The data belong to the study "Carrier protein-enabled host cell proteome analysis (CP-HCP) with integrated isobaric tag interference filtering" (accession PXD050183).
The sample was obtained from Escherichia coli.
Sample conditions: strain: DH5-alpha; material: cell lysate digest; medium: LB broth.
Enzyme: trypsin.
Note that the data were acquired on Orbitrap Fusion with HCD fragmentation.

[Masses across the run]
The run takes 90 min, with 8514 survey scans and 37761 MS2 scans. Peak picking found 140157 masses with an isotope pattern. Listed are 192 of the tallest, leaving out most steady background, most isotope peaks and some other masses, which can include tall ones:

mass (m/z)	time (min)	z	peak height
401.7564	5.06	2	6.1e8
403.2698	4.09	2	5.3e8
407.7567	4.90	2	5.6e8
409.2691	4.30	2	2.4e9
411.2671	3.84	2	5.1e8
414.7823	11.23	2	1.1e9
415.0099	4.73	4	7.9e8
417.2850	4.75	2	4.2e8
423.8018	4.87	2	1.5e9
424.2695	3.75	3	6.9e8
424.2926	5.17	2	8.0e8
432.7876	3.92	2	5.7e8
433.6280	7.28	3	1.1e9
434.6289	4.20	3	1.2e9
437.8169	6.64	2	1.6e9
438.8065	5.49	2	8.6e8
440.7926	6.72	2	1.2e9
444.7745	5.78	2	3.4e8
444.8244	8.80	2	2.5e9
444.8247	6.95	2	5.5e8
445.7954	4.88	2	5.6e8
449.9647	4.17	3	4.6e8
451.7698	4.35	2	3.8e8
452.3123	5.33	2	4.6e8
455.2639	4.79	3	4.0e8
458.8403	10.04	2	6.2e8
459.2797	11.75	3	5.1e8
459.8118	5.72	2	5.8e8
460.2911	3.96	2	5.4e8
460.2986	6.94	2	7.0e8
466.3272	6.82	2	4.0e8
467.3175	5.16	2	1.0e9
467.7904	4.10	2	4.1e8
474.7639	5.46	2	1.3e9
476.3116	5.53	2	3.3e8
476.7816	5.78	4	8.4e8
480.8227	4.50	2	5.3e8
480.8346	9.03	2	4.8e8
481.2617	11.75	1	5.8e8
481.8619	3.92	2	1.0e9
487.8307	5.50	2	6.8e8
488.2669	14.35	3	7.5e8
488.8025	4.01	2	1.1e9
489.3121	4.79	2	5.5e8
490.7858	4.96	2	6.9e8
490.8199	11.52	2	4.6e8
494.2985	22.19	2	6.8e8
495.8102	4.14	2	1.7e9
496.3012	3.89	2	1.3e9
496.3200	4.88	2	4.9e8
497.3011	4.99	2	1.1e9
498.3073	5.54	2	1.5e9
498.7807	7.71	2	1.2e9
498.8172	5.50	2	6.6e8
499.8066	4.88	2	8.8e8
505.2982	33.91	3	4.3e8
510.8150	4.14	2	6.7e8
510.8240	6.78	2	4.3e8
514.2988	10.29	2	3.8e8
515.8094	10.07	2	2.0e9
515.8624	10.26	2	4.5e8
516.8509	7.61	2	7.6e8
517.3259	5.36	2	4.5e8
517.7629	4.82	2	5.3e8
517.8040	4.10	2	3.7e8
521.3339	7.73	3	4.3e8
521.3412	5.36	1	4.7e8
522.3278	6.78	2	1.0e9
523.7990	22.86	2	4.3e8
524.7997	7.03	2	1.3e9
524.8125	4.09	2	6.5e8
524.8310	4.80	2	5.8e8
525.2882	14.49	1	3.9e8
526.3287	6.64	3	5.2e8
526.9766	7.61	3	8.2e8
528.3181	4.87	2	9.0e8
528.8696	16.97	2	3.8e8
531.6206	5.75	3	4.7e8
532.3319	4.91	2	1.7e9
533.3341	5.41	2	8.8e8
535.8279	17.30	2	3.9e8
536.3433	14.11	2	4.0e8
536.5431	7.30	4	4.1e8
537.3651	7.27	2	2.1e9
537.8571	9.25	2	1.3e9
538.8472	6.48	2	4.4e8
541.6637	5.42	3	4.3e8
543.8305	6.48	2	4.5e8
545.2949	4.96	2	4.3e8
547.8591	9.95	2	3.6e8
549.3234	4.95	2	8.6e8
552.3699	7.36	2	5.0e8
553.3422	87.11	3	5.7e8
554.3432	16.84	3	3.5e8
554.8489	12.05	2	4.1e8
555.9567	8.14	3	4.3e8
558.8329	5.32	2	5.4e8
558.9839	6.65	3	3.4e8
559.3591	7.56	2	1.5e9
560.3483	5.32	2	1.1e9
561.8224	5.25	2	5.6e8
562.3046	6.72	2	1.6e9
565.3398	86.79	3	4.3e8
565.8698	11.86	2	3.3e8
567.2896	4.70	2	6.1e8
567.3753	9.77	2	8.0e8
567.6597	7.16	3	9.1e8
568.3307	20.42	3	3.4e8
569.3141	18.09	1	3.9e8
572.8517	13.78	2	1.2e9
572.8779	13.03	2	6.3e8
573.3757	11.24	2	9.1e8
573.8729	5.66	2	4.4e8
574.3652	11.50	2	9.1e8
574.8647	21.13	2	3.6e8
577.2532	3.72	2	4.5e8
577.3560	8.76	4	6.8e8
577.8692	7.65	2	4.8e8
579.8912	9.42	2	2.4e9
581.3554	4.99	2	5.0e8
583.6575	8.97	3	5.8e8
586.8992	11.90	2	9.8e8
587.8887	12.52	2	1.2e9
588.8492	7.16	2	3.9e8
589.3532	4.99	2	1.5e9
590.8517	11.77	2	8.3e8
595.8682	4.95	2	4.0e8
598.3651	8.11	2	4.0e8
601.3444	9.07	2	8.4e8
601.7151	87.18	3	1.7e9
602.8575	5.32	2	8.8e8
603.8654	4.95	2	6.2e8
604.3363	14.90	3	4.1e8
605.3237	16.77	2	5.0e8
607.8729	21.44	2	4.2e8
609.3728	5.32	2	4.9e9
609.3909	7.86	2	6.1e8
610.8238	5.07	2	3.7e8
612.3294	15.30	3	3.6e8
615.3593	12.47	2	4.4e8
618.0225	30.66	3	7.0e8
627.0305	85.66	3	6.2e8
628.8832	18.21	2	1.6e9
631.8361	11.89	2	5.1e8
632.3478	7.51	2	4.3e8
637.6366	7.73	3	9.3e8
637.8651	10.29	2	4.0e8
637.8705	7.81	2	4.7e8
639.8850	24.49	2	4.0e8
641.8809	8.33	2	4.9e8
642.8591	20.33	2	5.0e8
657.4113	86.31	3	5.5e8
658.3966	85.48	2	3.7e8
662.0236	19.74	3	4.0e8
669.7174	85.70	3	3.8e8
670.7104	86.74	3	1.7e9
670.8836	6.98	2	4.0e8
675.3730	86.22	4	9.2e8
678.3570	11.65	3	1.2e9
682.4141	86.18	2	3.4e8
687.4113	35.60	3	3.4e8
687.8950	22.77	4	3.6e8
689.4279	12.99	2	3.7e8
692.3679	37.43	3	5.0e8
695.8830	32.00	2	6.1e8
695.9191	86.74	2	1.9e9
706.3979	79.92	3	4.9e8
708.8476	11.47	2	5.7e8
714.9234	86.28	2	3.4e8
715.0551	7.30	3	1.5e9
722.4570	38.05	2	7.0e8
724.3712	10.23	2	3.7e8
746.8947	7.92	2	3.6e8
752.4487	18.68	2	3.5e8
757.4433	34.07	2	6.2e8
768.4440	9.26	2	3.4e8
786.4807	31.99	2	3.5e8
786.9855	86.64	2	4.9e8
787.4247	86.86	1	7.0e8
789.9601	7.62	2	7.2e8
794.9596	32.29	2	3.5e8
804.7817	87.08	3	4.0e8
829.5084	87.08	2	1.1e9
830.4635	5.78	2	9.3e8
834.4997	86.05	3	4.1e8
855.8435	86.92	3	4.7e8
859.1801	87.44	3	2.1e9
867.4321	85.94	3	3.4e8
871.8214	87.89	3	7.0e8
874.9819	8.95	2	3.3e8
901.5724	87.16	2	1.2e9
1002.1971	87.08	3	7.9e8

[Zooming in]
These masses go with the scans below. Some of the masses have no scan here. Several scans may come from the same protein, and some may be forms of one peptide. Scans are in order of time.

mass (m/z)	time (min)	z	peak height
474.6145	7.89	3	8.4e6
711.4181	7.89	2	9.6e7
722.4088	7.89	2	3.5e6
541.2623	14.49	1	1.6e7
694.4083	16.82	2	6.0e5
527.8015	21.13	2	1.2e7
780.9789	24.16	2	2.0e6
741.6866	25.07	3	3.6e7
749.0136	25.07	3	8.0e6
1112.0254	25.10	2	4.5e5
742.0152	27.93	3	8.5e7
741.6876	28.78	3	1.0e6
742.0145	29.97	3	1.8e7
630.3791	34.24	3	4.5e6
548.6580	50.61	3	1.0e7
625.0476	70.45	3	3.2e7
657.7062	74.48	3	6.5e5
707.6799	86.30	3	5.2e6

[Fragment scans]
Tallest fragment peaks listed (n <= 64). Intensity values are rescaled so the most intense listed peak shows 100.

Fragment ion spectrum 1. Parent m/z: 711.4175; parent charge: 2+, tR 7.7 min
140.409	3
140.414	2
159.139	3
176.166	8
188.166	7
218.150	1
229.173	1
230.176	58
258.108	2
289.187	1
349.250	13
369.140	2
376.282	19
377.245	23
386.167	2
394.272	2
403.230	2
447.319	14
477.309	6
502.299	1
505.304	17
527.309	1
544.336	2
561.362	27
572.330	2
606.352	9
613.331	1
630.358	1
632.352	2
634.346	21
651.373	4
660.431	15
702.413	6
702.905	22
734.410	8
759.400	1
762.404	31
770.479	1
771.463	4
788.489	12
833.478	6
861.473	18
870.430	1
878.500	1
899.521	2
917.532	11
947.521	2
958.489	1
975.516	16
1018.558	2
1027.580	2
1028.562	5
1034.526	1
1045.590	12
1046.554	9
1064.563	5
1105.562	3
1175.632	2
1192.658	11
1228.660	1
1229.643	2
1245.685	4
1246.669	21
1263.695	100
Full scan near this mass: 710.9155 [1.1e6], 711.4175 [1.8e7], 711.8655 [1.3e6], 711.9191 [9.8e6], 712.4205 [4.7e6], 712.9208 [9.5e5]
Best hit: (+229.16)-FQEQVNAK(+229.16) - almost certain
Peak labels:
- int. QE, 258.11
- a1, 349.25
- y1, 376.28
- b1, 377.25
- y2, 447.32
- a2, 477.31
- b2, 505.30
- y3-NH3, 544.34
- y3, 561.36
- a3, 606.35
- b3, 634.35
- y4, 660.43
- precursor-H2O(2+), 702.41
- precursor-NH3(2+), 702.91
- a4, 734.41
- b4, 762.40
- y5-NH3, 771.46
- y5, 788.49
- a5, 833.48
- b5, 861.47
- y6-H2O, 899.52
- y6, 917.53
- a6, 947.52
- b6-NH3, 958.49
- b6, 975.52
- a7, 1018.56
- y7-H2O, 1027.58
- y7-NH3, 1028.56
- y7, 1045.59
- b7, 1046.55

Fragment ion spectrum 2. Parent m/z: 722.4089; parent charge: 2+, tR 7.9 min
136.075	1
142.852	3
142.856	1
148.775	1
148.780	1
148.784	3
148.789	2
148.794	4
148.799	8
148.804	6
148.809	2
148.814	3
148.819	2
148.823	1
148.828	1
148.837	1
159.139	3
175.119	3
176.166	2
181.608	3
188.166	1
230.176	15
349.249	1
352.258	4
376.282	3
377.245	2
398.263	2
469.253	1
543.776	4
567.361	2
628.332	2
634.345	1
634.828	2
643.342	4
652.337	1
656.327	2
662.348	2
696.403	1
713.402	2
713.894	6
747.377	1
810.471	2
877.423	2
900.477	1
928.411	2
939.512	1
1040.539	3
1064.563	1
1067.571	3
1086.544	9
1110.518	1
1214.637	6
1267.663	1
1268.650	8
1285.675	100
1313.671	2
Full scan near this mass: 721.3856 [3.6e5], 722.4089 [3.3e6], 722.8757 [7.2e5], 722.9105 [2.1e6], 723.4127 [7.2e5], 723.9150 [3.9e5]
Best hit: (+229.16)-FQEQVNAK(+229.16) with a sodium ion in place of a proton (+21.982 Da) (unlocalised) - less likely
Peak labels:
- a1, 349.25
- y1, 376.28
- b1, 377.25
- a3, 628.33
- b3, 656.33
- precursor-H2O(2+), 713.40
- precursor-NH3(2+), 713.89
- y6, 939.51
- y7, 1067.57

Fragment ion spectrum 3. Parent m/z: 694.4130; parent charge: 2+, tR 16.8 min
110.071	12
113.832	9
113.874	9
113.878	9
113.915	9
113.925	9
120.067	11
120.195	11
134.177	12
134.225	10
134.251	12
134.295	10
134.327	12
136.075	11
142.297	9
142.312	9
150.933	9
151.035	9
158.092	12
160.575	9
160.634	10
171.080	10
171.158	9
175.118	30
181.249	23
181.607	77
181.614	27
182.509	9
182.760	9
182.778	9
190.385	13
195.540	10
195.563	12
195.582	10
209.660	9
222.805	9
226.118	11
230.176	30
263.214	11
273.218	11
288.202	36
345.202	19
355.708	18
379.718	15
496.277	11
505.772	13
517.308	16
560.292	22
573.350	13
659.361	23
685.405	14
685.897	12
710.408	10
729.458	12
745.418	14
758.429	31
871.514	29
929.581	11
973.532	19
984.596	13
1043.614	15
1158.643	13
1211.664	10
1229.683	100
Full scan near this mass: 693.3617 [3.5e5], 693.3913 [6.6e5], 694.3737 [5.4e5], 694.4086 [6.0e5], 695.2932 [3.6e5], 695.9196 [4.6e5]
Best hit: (+229.16)-DNTVVIITAGR - almost certain
Peak labels:
- y1-NH3, 158.09
- y1, 175.12
- b1, 345.20
- y5, 517.31
- b3, 560.29
- b4, 659.36
- precursor-H2O(2+), 685.41
- precursor-NH3(2+), 685.90
- y7, 729.46
- b5, 758.43
- b6, 871.51
- y9, 929.58
- b7, 984.60
- y10, 1043.61

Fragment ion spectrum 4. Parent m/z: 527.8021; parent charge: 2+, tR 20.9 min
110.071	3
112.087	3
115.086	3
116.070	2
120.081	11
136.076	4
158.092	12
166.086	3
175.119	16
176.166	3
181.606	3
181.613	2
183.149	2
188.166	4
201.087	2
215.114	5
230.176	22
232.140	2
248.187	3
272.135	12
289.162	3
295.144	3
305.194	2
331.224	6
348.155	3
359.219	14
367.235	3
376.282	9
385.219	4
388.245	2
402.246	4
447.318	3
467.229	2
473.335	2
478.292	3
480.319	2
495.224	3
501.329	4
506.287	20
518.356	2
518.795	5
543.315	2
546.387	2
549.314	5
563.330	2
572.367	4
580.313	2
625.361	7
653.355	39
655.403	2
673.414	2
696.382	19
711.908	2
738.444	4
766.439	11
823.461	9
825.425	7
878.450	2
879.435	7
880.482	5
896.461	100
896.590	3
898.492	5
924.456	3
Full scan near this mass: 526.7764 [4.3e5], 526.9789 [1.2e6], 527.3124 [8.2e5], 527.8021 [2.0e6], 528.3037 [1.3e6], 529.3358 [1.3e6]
Best hit: (+229.16)-EFFIGGR - almost certain
Peak labels:
- R-NH3 immonium, 112.09
- F immonium, 120.08
- y1-NH3, 158.09
- y1, 175.12
- y2-NH3, 215.11
- y2, 232.14
- y3-NH3, 272.14
- y3, 289.16
- int. FF, 295.14
- a1, 331.22
- b1, 359.22
- y4-NH3, 385.22
- y4, 402.25
- a2, 478.29
- b2, 506.29
- precursor-H2O(2+), 518.80
- y5, 549.31
- a3, 625.36
- b3, 653.36
- y6, 696.38
- a4, 738.44
- b4, 766.44
- b5, 823.46
- b6, 880.48

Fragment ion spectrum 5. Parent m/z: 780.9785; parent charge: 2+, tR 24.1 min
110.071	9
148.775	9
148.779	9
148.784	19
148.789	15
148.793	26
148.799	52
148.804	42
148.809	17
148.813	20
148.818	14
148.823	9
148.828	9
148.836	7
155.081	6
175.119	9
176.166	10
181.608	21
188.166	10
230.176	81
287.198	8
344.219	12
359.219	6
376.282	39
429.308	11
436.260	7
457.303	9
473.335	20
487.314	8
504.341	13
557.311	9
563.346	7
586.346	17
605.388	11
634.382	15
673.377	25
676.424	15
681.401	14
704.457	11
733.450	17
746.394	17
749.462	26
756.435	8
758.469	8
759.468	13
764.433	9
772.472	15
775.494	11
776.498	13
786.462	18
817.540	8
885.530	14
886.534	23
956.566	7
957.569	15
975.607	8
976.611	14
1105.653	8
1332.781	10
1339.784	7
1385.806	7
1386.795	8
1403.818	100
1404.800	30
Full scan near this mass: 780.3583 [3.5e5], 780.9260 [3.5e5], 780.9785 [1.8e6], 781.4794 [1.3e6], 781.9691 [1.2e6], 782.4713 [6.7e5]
Best hit: (+229.16)-GGIESIVATQK(+229.16) - almost certain
Peak labels:
- b1, 287.20
- b2, 344.22
- y1, 376.28
- a3, 429.31
- b3, 457.30
- y2-NH3, 487.31
- y2, 504.34
- b4, 586.35
- y3, 605.39
- b5, 673.38
- y4, 676.42
- y5-NH3, 758.47
- precursor-NH3(2+), 772.47
- y5, 775.49
- b6, 786.46
- b7, 885.53
- b8, 956.57
- y7, 975.61

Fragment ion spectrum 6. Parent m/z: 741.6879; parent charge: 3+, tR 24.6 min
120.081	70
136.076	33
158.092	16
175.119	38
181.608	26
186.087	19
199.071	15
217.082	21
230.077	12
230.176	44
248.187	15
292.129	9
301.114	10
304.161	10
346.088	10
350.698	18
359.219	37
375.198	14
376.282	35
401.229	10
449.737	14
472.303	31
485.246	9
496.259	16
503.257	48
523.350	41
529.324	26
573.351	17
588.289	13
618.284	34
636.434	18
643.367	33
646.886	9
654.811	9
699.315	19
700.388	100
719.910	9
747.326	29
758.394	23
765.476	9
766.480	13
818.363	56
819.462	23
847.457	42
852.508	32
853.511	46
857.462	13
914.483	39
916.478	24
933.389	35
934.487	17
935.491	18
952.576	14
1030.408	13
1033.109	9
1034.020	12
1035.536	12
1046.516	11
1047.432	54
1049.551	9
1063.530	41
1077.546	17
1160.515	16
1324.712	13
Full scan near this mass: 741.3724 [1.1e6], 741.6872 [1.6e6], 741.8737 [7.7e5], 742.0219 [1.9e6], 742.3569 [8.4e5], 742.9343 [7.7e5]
Best hit: (+229.16)-EIGNGFSELNDAEDQAER - almost certain
Peak labels:
- F immonium, 120.08
- y1-NH3, 158.09
- y1, 175.12
- int. SE-H2O, 199.07
- int. SE, 217.08
- int. ND, 230.08
- int. GFS, 292.13
- int. NDA, 301.11
- y2, 304.16
- y3, 375.20
- y4-H2O, 485.25
- y4, 503.26
- b3, 529.32
- y5, 618.28
- b4, 643.37
- b5, 700.39
- y6, 747.33
- y7, 818.36
- a6, 819.46
- b6, 847.46
- b7-H2O, 916.48
- y8, 933.39
- b7, 934.49
- b7 13C, 935.49
- y9-NH3, 1030.41
- a8, 1035.54
- y9, 1047.43
- b8, 1063.53
- y10, 1160.52

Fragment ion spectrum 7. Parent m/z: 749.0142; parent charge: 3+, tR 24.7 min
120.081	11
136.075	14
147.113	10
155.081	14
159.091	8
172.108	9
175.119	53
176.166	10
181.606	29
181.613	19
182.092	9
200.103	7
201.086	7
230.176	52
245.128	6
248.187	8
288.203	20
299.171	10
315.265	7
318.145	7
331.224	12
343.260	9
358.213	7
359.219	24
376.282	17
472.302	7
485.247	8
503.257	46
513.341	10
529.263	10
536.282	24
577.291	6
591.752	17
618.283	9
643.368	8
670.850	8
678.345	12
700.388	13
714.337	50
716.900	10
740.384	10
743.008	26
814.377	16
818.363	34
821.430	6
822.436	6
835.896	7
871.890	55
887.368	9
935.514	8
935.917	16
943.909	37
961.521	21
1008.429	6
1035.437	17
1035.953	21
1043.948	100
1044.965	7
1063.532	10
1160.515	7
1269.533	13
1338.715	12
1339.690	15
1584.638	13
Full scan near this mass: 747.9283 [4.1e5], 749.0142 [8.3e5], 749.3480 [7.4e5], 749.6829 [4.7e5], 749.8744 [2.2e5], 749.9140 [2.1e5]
Against scan 6, this peptide measures about 21.98 Da heavier. The peaks in common include scan 6's b5, y1, y4, y5, y7 and y10.
Best hit: (+229.16)-EIGNGFSELNDAEDQAER + a sodium ion in place of a proton (+21.982 Da) (site open) - highly likely
Peak labels:
- F immonium, 120.08
- y1, 175.12
- y4-H2O, 485.25
- y4, 503.26
- y5, 618.28
- b5, 700.39
- precursor-H2O(3+), 743.01
- y7, 818.36
- y16(2+), 887.37
- y17(2+), 943.91
- y10, 1160.52

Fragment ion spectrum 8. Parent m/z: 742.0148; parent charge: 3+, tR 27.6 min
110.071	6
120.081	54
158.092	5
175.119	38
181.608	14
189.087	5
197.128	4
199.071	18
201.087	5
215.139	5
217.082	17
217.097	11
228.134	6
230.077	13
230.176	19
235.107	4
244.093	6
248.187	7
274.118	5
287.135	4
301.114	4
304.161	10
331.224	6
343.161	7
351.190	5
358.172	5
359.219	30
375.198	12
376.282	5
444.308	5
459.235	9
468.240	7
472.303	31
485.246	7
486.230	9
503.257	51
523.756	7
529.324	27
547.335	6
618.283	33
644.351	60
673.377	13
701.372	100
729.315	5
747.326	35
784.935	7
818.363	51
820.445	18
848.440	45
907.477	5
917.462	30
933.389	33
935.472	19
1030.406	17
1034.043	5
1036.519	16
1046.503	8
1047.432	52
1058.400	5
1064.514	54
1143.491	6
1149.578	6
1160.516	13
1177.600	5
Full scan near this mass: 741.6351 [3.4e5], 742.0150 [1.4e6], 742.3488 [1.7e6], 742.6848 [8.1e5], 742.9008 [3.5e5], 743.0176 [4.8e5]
Compared with scan 6, this peptide measures about 0.98 Da heavier. Shared peaks include that scan's y3, y4, y5, y6, y7, y8, y9 and y10. Moved by the same mass: scan 6's b4 to 644.35, b5 to 701.37, b6 to 848.44, b7 to 935.47, b8 to 1064.51.
Best hit: (+229.16)-EIGN(+0.98)GFSELNDAEDQAER - almost certain
Peak labels:
- F immonium, 120.08
- y1-NH3, 158.09
- y1, 175.12
- int. SE-CO, 189.09
- int. SE-H2O, 199.07
- int. AE, 201.09
- int. SE, 217.08
- int. FS-H2O, 217.10
- int. LN, 228.13
- int. ND, 230.08
- int. FS, 235.11
- int. DQ, 244.09
- y2-NH3, 287.14
- int. NDA, 301.11
- y2, 304.16
- int. LND, 343.16
- y3-NH3, 358.17
- y3, 375.20
- y4-H2O, 485.25
- y4-NH3, 486.23
- y4, 503.26
- y5, 618.28
- b4, 644.35
- b5, 701.37
- y6-H2O, 729.32
- y6, 747.33
- y7, 818.36
- a6, 820.45
- b6, 848.44
- a7, 907.48
- b7-H2O, 917.46
- y8, 933.39
- b7, 935.47
- y9-NH3, 1030.41
- a8, 1036.52
- b8-H2O, 1046.50
- y9, 1047.43
- b8, 1064.51
- y10-NH3, 1143.49
- y10, 1160.52
- b9, 1177.60

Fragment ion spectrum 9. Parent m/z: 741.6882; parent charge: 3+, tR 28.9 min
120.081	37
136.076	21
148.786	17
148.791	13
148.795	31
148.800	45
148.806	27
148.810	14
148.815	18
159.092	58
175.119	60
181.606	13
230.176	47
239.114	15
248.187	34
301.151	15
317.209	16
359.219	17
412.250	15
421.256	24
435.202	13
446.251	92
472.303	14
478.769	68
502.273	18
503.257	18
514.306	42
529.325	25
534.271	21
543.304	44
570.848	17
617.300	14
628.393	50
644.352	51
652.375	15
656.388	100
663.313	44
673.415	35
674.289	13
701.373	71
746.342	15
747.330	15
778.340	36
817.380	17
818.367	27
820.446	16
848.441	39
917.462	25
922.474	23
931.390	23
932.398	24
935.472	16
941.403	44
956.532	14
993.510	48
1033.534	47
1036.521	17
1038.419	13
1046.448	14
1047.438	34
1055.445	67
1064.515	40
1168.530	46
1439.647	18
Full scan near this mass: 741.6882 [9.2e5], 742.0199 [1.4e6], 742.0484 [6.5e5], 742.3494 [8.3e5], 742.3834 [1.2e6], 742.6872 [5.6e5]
The same precursor as scan 6, but 4 min later. Shared peaks include that scan's b3, y1, y4, y6, y7 and y9.
Best hit: (+229.16)-EIGNGFSELNDAEDQAER - highly likely
Peak labels:
- F immonium, 120.08
- y1, 175.12
- b1, 359.22
- b2, 472.30
- y4, 503.26
- b3, 529.33
- y6, 747.33
- y7, 818.37
- b7-NH3, 917.46
- y9, 1047.44

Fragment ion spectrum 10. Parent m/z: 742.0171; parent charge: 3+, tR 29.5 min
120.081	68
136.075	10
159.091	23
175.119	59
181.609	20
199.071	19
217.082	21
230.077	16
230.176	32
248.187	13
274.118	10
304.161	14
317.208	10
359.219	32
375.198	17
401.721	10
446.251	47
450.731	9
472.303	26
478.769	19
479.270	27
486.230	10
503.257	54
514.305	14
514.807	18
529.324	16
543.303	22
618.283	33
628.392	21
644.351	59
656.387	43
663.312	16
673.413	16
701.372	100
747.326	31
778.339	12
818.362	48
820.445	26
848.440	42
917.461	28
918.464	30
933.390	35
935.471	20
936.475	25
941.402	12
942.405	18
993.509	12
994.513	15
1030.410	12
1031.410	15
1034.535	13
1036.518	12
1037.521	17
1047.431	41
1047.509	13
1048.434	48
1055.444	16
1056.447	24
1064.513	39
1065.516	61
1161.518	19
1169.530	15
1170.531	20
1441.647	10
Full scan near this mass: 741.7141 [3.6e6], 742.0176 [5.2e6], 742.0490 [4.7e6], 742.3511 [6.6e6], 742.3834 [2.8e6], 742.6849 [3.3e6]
The same precursor as scan 8, but 2 min later. The peaks in common include that scan's y2, y3, y4, y5, y6, y7, y8 and y9.
Best hit: (+229.16)-EIGN(+0.98)GFSELNDAEDQAER - almost certain
Peak labels:
- F immonium, 120.08
- y1, 175.12
- int. SE-H2O, 199.07
- int. SE, 217.08
- int. ND, 230.08
- y2, 304.16
- y3, 375.20
- b2, 472.30
- y4-NH3, 486.23
- y4, 503.26
- b3, 529.32
- y5, 618.28
- b4, 644.35
- b5, 701.37
- y6, 747.33
- y7, 818.36
- a6, 820.45
- b6, 848.44
- b7-H2O, 917.46
- b7-H2O 13C, 918.46
- y8, 933.39
- b7, 935.47
- y9-NH3, 1030.41
- y9-NH3 13C, 1031.41
- a8, 1036.52
- y9, 1047.43
- y9 13C, 1048.43
- b8, 1064.51

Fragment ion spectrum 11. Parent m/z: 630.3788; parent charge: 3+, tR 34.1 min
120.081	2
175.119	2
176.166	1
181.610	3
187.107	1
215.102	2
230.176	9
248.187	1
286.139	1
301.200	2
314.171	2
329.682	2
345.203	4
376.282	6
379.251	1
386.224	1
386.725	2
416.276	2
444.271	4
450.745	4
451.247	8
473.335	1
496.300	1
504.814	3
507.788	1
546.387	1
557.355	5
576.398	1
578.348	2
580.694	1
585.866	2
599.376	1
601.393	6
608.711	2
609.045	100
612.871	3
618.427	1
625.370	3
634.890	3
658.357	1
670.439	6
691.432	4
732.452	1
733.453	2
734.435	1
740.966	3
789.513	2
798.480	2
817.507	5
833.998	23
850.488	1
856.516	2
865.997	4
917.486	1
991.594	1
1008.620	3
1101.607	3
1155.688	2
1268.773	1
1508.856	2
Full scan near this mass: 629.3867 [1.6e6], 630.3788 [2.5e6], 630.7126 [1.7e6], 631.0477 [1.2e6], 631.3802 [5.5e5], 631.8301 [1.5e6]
Best hit: (+229.16)-DVILFPAM(+15.99)RPQK(+229.16) - almost certain
Peak labels:
- F immonium, 120.08
- y3(2+), 301.20
- b1, 345.20
- y1, 376.28
- y4(2+), 379.25
- a2, 416.28
- b2, 444.27
- b3, 557.36
- y3, 601.39
- precursor-CH4SO(3+), 609.05
- b4, 670.44
- a5, 789.51
- b5, 817.51
- y7-CH4SO, 1008.62
- y8-CH4SO, 1155.69
- y9-CH4SO, 1268.77

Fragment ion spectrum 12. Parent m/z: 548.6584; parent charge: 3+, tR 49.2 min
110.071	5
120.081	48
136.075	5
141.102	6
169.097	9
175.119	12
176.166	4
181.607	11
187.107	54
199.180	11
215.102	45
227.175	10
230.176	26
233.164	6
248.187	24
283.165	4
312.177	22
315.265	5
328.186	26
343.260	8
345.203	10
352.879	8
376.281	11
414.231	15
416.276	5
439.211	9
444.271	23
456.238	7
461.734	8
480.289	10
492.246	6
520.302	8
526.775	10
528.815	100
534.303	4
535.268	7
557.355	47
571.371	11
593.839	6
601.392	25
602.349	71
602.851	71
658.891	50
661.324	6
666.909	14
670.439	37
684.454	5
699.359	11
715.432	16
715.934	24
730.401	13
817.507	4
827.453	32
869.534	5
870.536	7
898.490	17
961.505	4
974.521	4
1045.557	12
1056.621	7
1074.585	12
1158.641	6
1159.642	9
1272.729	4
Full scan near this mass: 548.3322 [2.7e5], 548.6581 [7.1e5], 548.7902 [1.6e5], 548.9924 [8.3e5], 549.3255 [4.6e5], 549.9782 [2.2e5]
Best hit: DVILFPAMRPQK(+229.16) - almost certain
Peak labels:
- F immonium, 120.08
- int. PA-CO, 141.10
- int. PA, 169.10
- a2, 187.11
- int. IL-CO, 199.18
- b2, 215.10
- int. IL, 227.18
- b3, 328.19
- y1, 376.28
- int. PAMR, 456.24
- y6(2+), 480.29
- y7-NH3(2+), 520.30
- y7(2+), 528.82
- y8-NH3(2+), 593.84
- y3, 601.39
- y8(2+), 602.35
- y8(2+) 13C, 602.85
- y9(2+), 658.89
- y10(2+), 715.43
- y10(2+) 13C, 715.93
- y7, 1056.62

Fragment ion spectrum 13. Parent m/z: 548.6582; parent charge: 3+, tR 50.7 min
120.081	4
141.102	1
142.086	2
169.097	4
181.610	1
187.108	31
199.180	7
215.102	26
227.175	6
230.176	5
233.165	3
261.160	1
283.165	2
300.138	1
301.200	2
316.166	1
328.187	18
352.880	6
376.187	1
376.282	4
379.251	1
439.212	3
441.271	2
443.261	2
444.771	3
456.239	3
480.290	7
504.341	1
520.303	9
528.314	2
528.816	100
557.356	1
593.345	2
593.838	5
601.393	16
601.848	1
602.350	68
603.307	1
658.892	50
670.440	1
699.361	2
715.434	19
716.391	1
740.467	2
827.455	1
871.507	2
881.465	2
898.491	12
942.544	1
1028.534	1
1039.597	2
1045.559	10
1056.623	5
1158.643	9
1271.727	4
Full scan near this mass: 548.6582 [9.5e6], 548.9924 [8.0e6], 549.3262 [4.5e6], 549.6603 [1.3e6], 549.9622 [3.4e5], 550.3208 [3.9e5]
Same precursor as scan 12, but 2 min later. The peaks in common include scan 12's y1, y3, y6(2+), y7, y7(2+), y8(2+), y9(2+) and y10(2+).
Best hit: DVILFPAMRPQK(+229.16) - almost certain
Peak labels:
- F immonium, 120.08
- int. PA-CO, 141.10
- int. PA, 169.10
- a2, 187.11
- int. IL-CO, 199.18
- b2, 215.10
- int. IL, 227.18
- int. LF-CO, 233.17
- int. LF, 261.16
- int. PAM, 300.14
- y3(2+), 301.20
- int. FPA, 316.17
- b3, 328.19
- y1, 376.28
- y4(2+), 379.25
- b4, 441.27
- y5(2+), 444.77
- int. PAMR, 456.24
- y6(2+), 480.29
- y2, 504.34
- y7-NH3(2+), 520.30
- y7(2+), 528.82
- y8-NH3(2+), 593.84
- y3, 601.39
- y8(2+), 602.35
- y9(2+), 658.89
- y10(2+), 715.43
- y4-NH3, 740.47
- y5-NH3, 871.51
- y6-NH3, 942.54
- y7-NH3, 1039.60
- y7, 1056.62

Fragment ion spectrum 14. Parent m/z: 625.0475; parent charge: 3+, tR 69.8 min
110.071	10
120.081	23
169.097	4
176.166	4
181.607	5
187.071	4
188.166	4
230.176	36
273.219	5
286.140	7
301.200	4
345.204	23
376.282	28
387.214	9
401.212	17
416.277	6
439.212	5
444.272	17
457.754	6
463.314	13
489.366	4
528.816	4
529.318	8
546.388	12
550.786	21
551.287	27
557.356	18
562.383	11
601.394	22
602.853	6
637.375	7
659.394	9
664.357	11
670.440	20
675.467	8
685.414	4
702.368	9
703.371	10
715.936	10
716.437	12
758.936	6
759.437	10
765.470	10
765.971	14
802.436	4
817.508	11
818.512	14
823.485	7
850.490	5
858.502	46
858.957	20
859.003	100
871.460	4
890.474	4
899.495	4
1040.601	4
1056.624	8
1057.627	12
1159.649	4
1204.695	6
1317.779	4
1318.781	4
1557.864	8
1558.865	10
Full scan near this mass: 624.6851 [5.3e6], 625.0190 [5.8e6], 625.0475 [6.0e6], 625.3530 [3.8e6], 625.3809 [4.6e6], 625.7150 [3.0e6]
Compared with scan 12, the neutral mass is about 229.17 Da heavier. Recurring here: that scan's y1, y3, y7 and y7(2+). Shifted by that mass: that scan's b2 to 444.27, b3 to 557.36.
Best hit: (+229.16)-DVILFPAMRPQK(+229.16) - almost certain
Peak labels:
- F immonium, 120.08
- y3(2+), 301.20
- b1, 345.20
- y1, 376.28
- a2, 416.28
- b2, 444.27
- y7(2+), 528.82
- b3, 557.36
- y3, 601.39
- b4, 670.44
- b10(2+), 685.41
- b5, 817.51
- y7, 1056.62

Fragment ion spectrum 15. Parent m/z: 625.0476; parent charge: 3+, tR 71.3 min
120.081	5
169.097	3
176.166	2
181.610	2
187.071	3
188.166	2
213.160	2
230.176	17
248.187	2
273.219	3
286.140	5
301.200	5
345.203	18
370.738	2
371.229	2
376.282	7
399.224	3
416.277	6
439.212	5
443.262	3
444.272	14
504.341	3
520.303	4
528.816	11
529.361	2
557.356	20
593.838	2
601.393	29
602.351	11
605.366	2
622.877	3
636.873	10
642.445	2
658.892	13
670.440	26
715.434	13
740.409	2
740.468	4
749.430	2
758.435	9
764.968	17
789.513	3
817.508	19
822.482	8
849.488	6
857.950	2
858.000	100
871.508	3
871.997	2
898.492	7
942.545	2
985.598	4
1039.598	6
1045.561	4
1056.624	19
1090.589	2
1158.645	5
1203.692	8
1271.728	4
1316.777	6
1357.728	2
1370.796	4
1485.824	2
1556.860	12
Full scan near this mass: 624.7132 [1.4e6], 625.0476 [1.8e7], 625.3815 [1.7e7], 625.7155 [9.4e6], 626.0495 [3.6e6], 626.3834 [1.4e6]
The same precursor as scan 14, but 2 min later. Recurring here: scan 14's b3, b4, b5, y1, y3, y3(2+), y7 and y7(2+).
Best hit: (+229.16)-DVILFPAMRPQK(+229.16) - almost certain
Peak labels:
- F immonium, 120.08
- int. PA, 169.10
- int. VI, 213.16
- y3(2+), 301.20
- b1, 345.20
- y4-NH3(2+), 370.74
- y1, 376.28
- a2, 416.28
- b2, 444.27
- y2, 504.34
- y7-NH3(2+), 520.30
- y7(2+), 528.82
- a3, 529.36
- b3, 557.36
- y8-NH3(2+), 593.84
- y3, 601.39
- y8(2+), 602.35
- b9(2+), 636.87
- a4, 642.45
- y9(2+), 658.89
- b4, 670.44
- y10(2+), 715.43
- y4-NH3, 740.47
- b11(2+), 749.43
- y11(2+), 764.97
- a5, 789.51
- b5, 817.51
- y5-NH3, 871.51
- y6-NH3, 942.55
- b7, 985.60
- y7-NH3, 1039.60
- y7, 1056.62
- y8, 1203.69
- y9, 1316.78

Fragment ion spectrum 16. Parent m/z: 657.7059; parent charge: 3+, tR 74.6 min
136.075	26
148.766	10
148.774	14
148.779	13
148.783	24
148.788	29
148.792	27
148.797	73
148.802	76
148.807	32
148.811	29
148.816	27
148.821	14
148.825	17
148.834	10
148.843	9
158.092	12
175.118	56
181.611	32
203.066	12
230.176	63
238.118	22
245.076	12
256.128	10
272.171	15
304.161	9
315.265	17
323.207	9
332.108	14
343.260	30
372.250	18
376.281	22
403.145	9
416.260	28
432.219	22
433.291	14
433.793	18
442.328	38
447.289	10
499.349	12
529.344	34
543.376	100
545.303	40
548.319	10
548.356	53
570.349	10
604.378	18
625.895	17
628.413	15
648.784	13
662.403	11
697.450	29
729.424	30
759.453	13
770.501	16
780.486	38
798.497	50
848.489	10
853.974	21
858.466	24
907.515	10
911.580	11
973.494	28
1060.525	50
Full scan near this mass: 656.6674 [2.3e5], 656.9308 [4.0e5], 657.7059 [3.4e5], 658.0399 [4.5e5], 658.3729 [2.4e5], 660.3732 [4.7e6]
Best hit: (+229.16)-IVTPGTISDEALLQER - almost certain
Peak labels:
- y1-NH3, 158.09
- y1, 175.12
- int. TPG-H2O, 238.12
- int. TPG, 256.13
- y2, 304.16
- int. SDE, 332.11
- int. SDEA, 403.15
- y3, 432.22
- b2, 442.33
- b3, 543.38
- y4, 545.30
- b5, 697.45
- y6, 729.42
- a6, 770.50
- b6-H2O, 780.49
- b6, 798.50
- y7, 858.47
- b7, 911.58
- y8, 973.49
- y9, 1060.53

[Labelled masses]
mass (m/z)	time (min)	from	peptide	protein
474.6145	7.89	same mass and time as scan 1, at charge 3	(+229.16)-FQEQVNAK(+229.16)	lysU
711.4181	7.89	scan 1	(+229.16)-FQEQVNAK(+229.16)	lysU
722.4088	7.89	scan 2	(+229.16)-FQEQVNAK(+229.16) plus a sodium ion in place of a proton (+21.982 Da), site not determined (only a guess)	lysU, if the peptide is right
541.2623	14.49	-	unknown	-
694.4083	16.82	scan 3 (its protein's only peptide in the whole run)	(+229.16)-DNTVVIITAGR	yejM (rests on one peptide)
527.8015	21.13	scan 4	(+229.16)-EFFIGGR	lysU (or a close relative)
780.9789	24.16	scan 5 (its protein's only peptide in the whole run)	(+229.16)-GGIESIVATQK(+229.16)	rph (rests on one peptide)
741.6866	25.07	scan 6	(+229.16)-EIGNGFSELNDAEDQAER	lysU
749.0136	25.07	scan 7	(+229.16)-EIGNGFSELNDAEDQAER + a sodium ion in place of a proton (+21.982 Da) (site open)	lysU
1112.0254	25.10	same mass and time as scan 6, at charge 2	(+229.16)-EIGNGFSELNDAEDQAER	lysU
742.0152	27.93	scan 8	(+229.16)-EIGN(+0.98)GFSELNDAEDQAER	lysU
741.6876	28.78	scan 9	(+229.16)-EIGNGFSELNDAEDQAER	lysU
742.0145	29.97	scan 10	(+229.16)-EIGN(+0.98)GFSELNDAEDQAER	lysU
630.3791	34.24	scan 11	(+229.16)-DVILFPAM(+15.99)RPQK(+229.16)	lysU
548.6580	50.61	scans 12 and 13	DVILFPAMRPQK(+229.16)	lysU
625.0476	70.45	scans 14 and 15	(+229.16)-DVILFPAMRPQK(+229.16)	lysU
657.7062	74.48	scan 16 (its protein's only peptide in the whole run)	(+229.16)-IVTPGTISDEALLQER	mutS (rests on one peptide)
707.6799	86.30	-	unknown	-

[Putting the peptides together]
- Scans 1, 4, 6, 7, 8, 9, 10, 11, 12, 13, 14 and 15: 4 peptides of Lysine--tRNA ligase, heat inducible (lysU, P0A8N6). These scans cover residues 415-447 and 494-505 of its 505 residues. 1 of the peptides could also come from a close relative. Scan 2 may belong here too.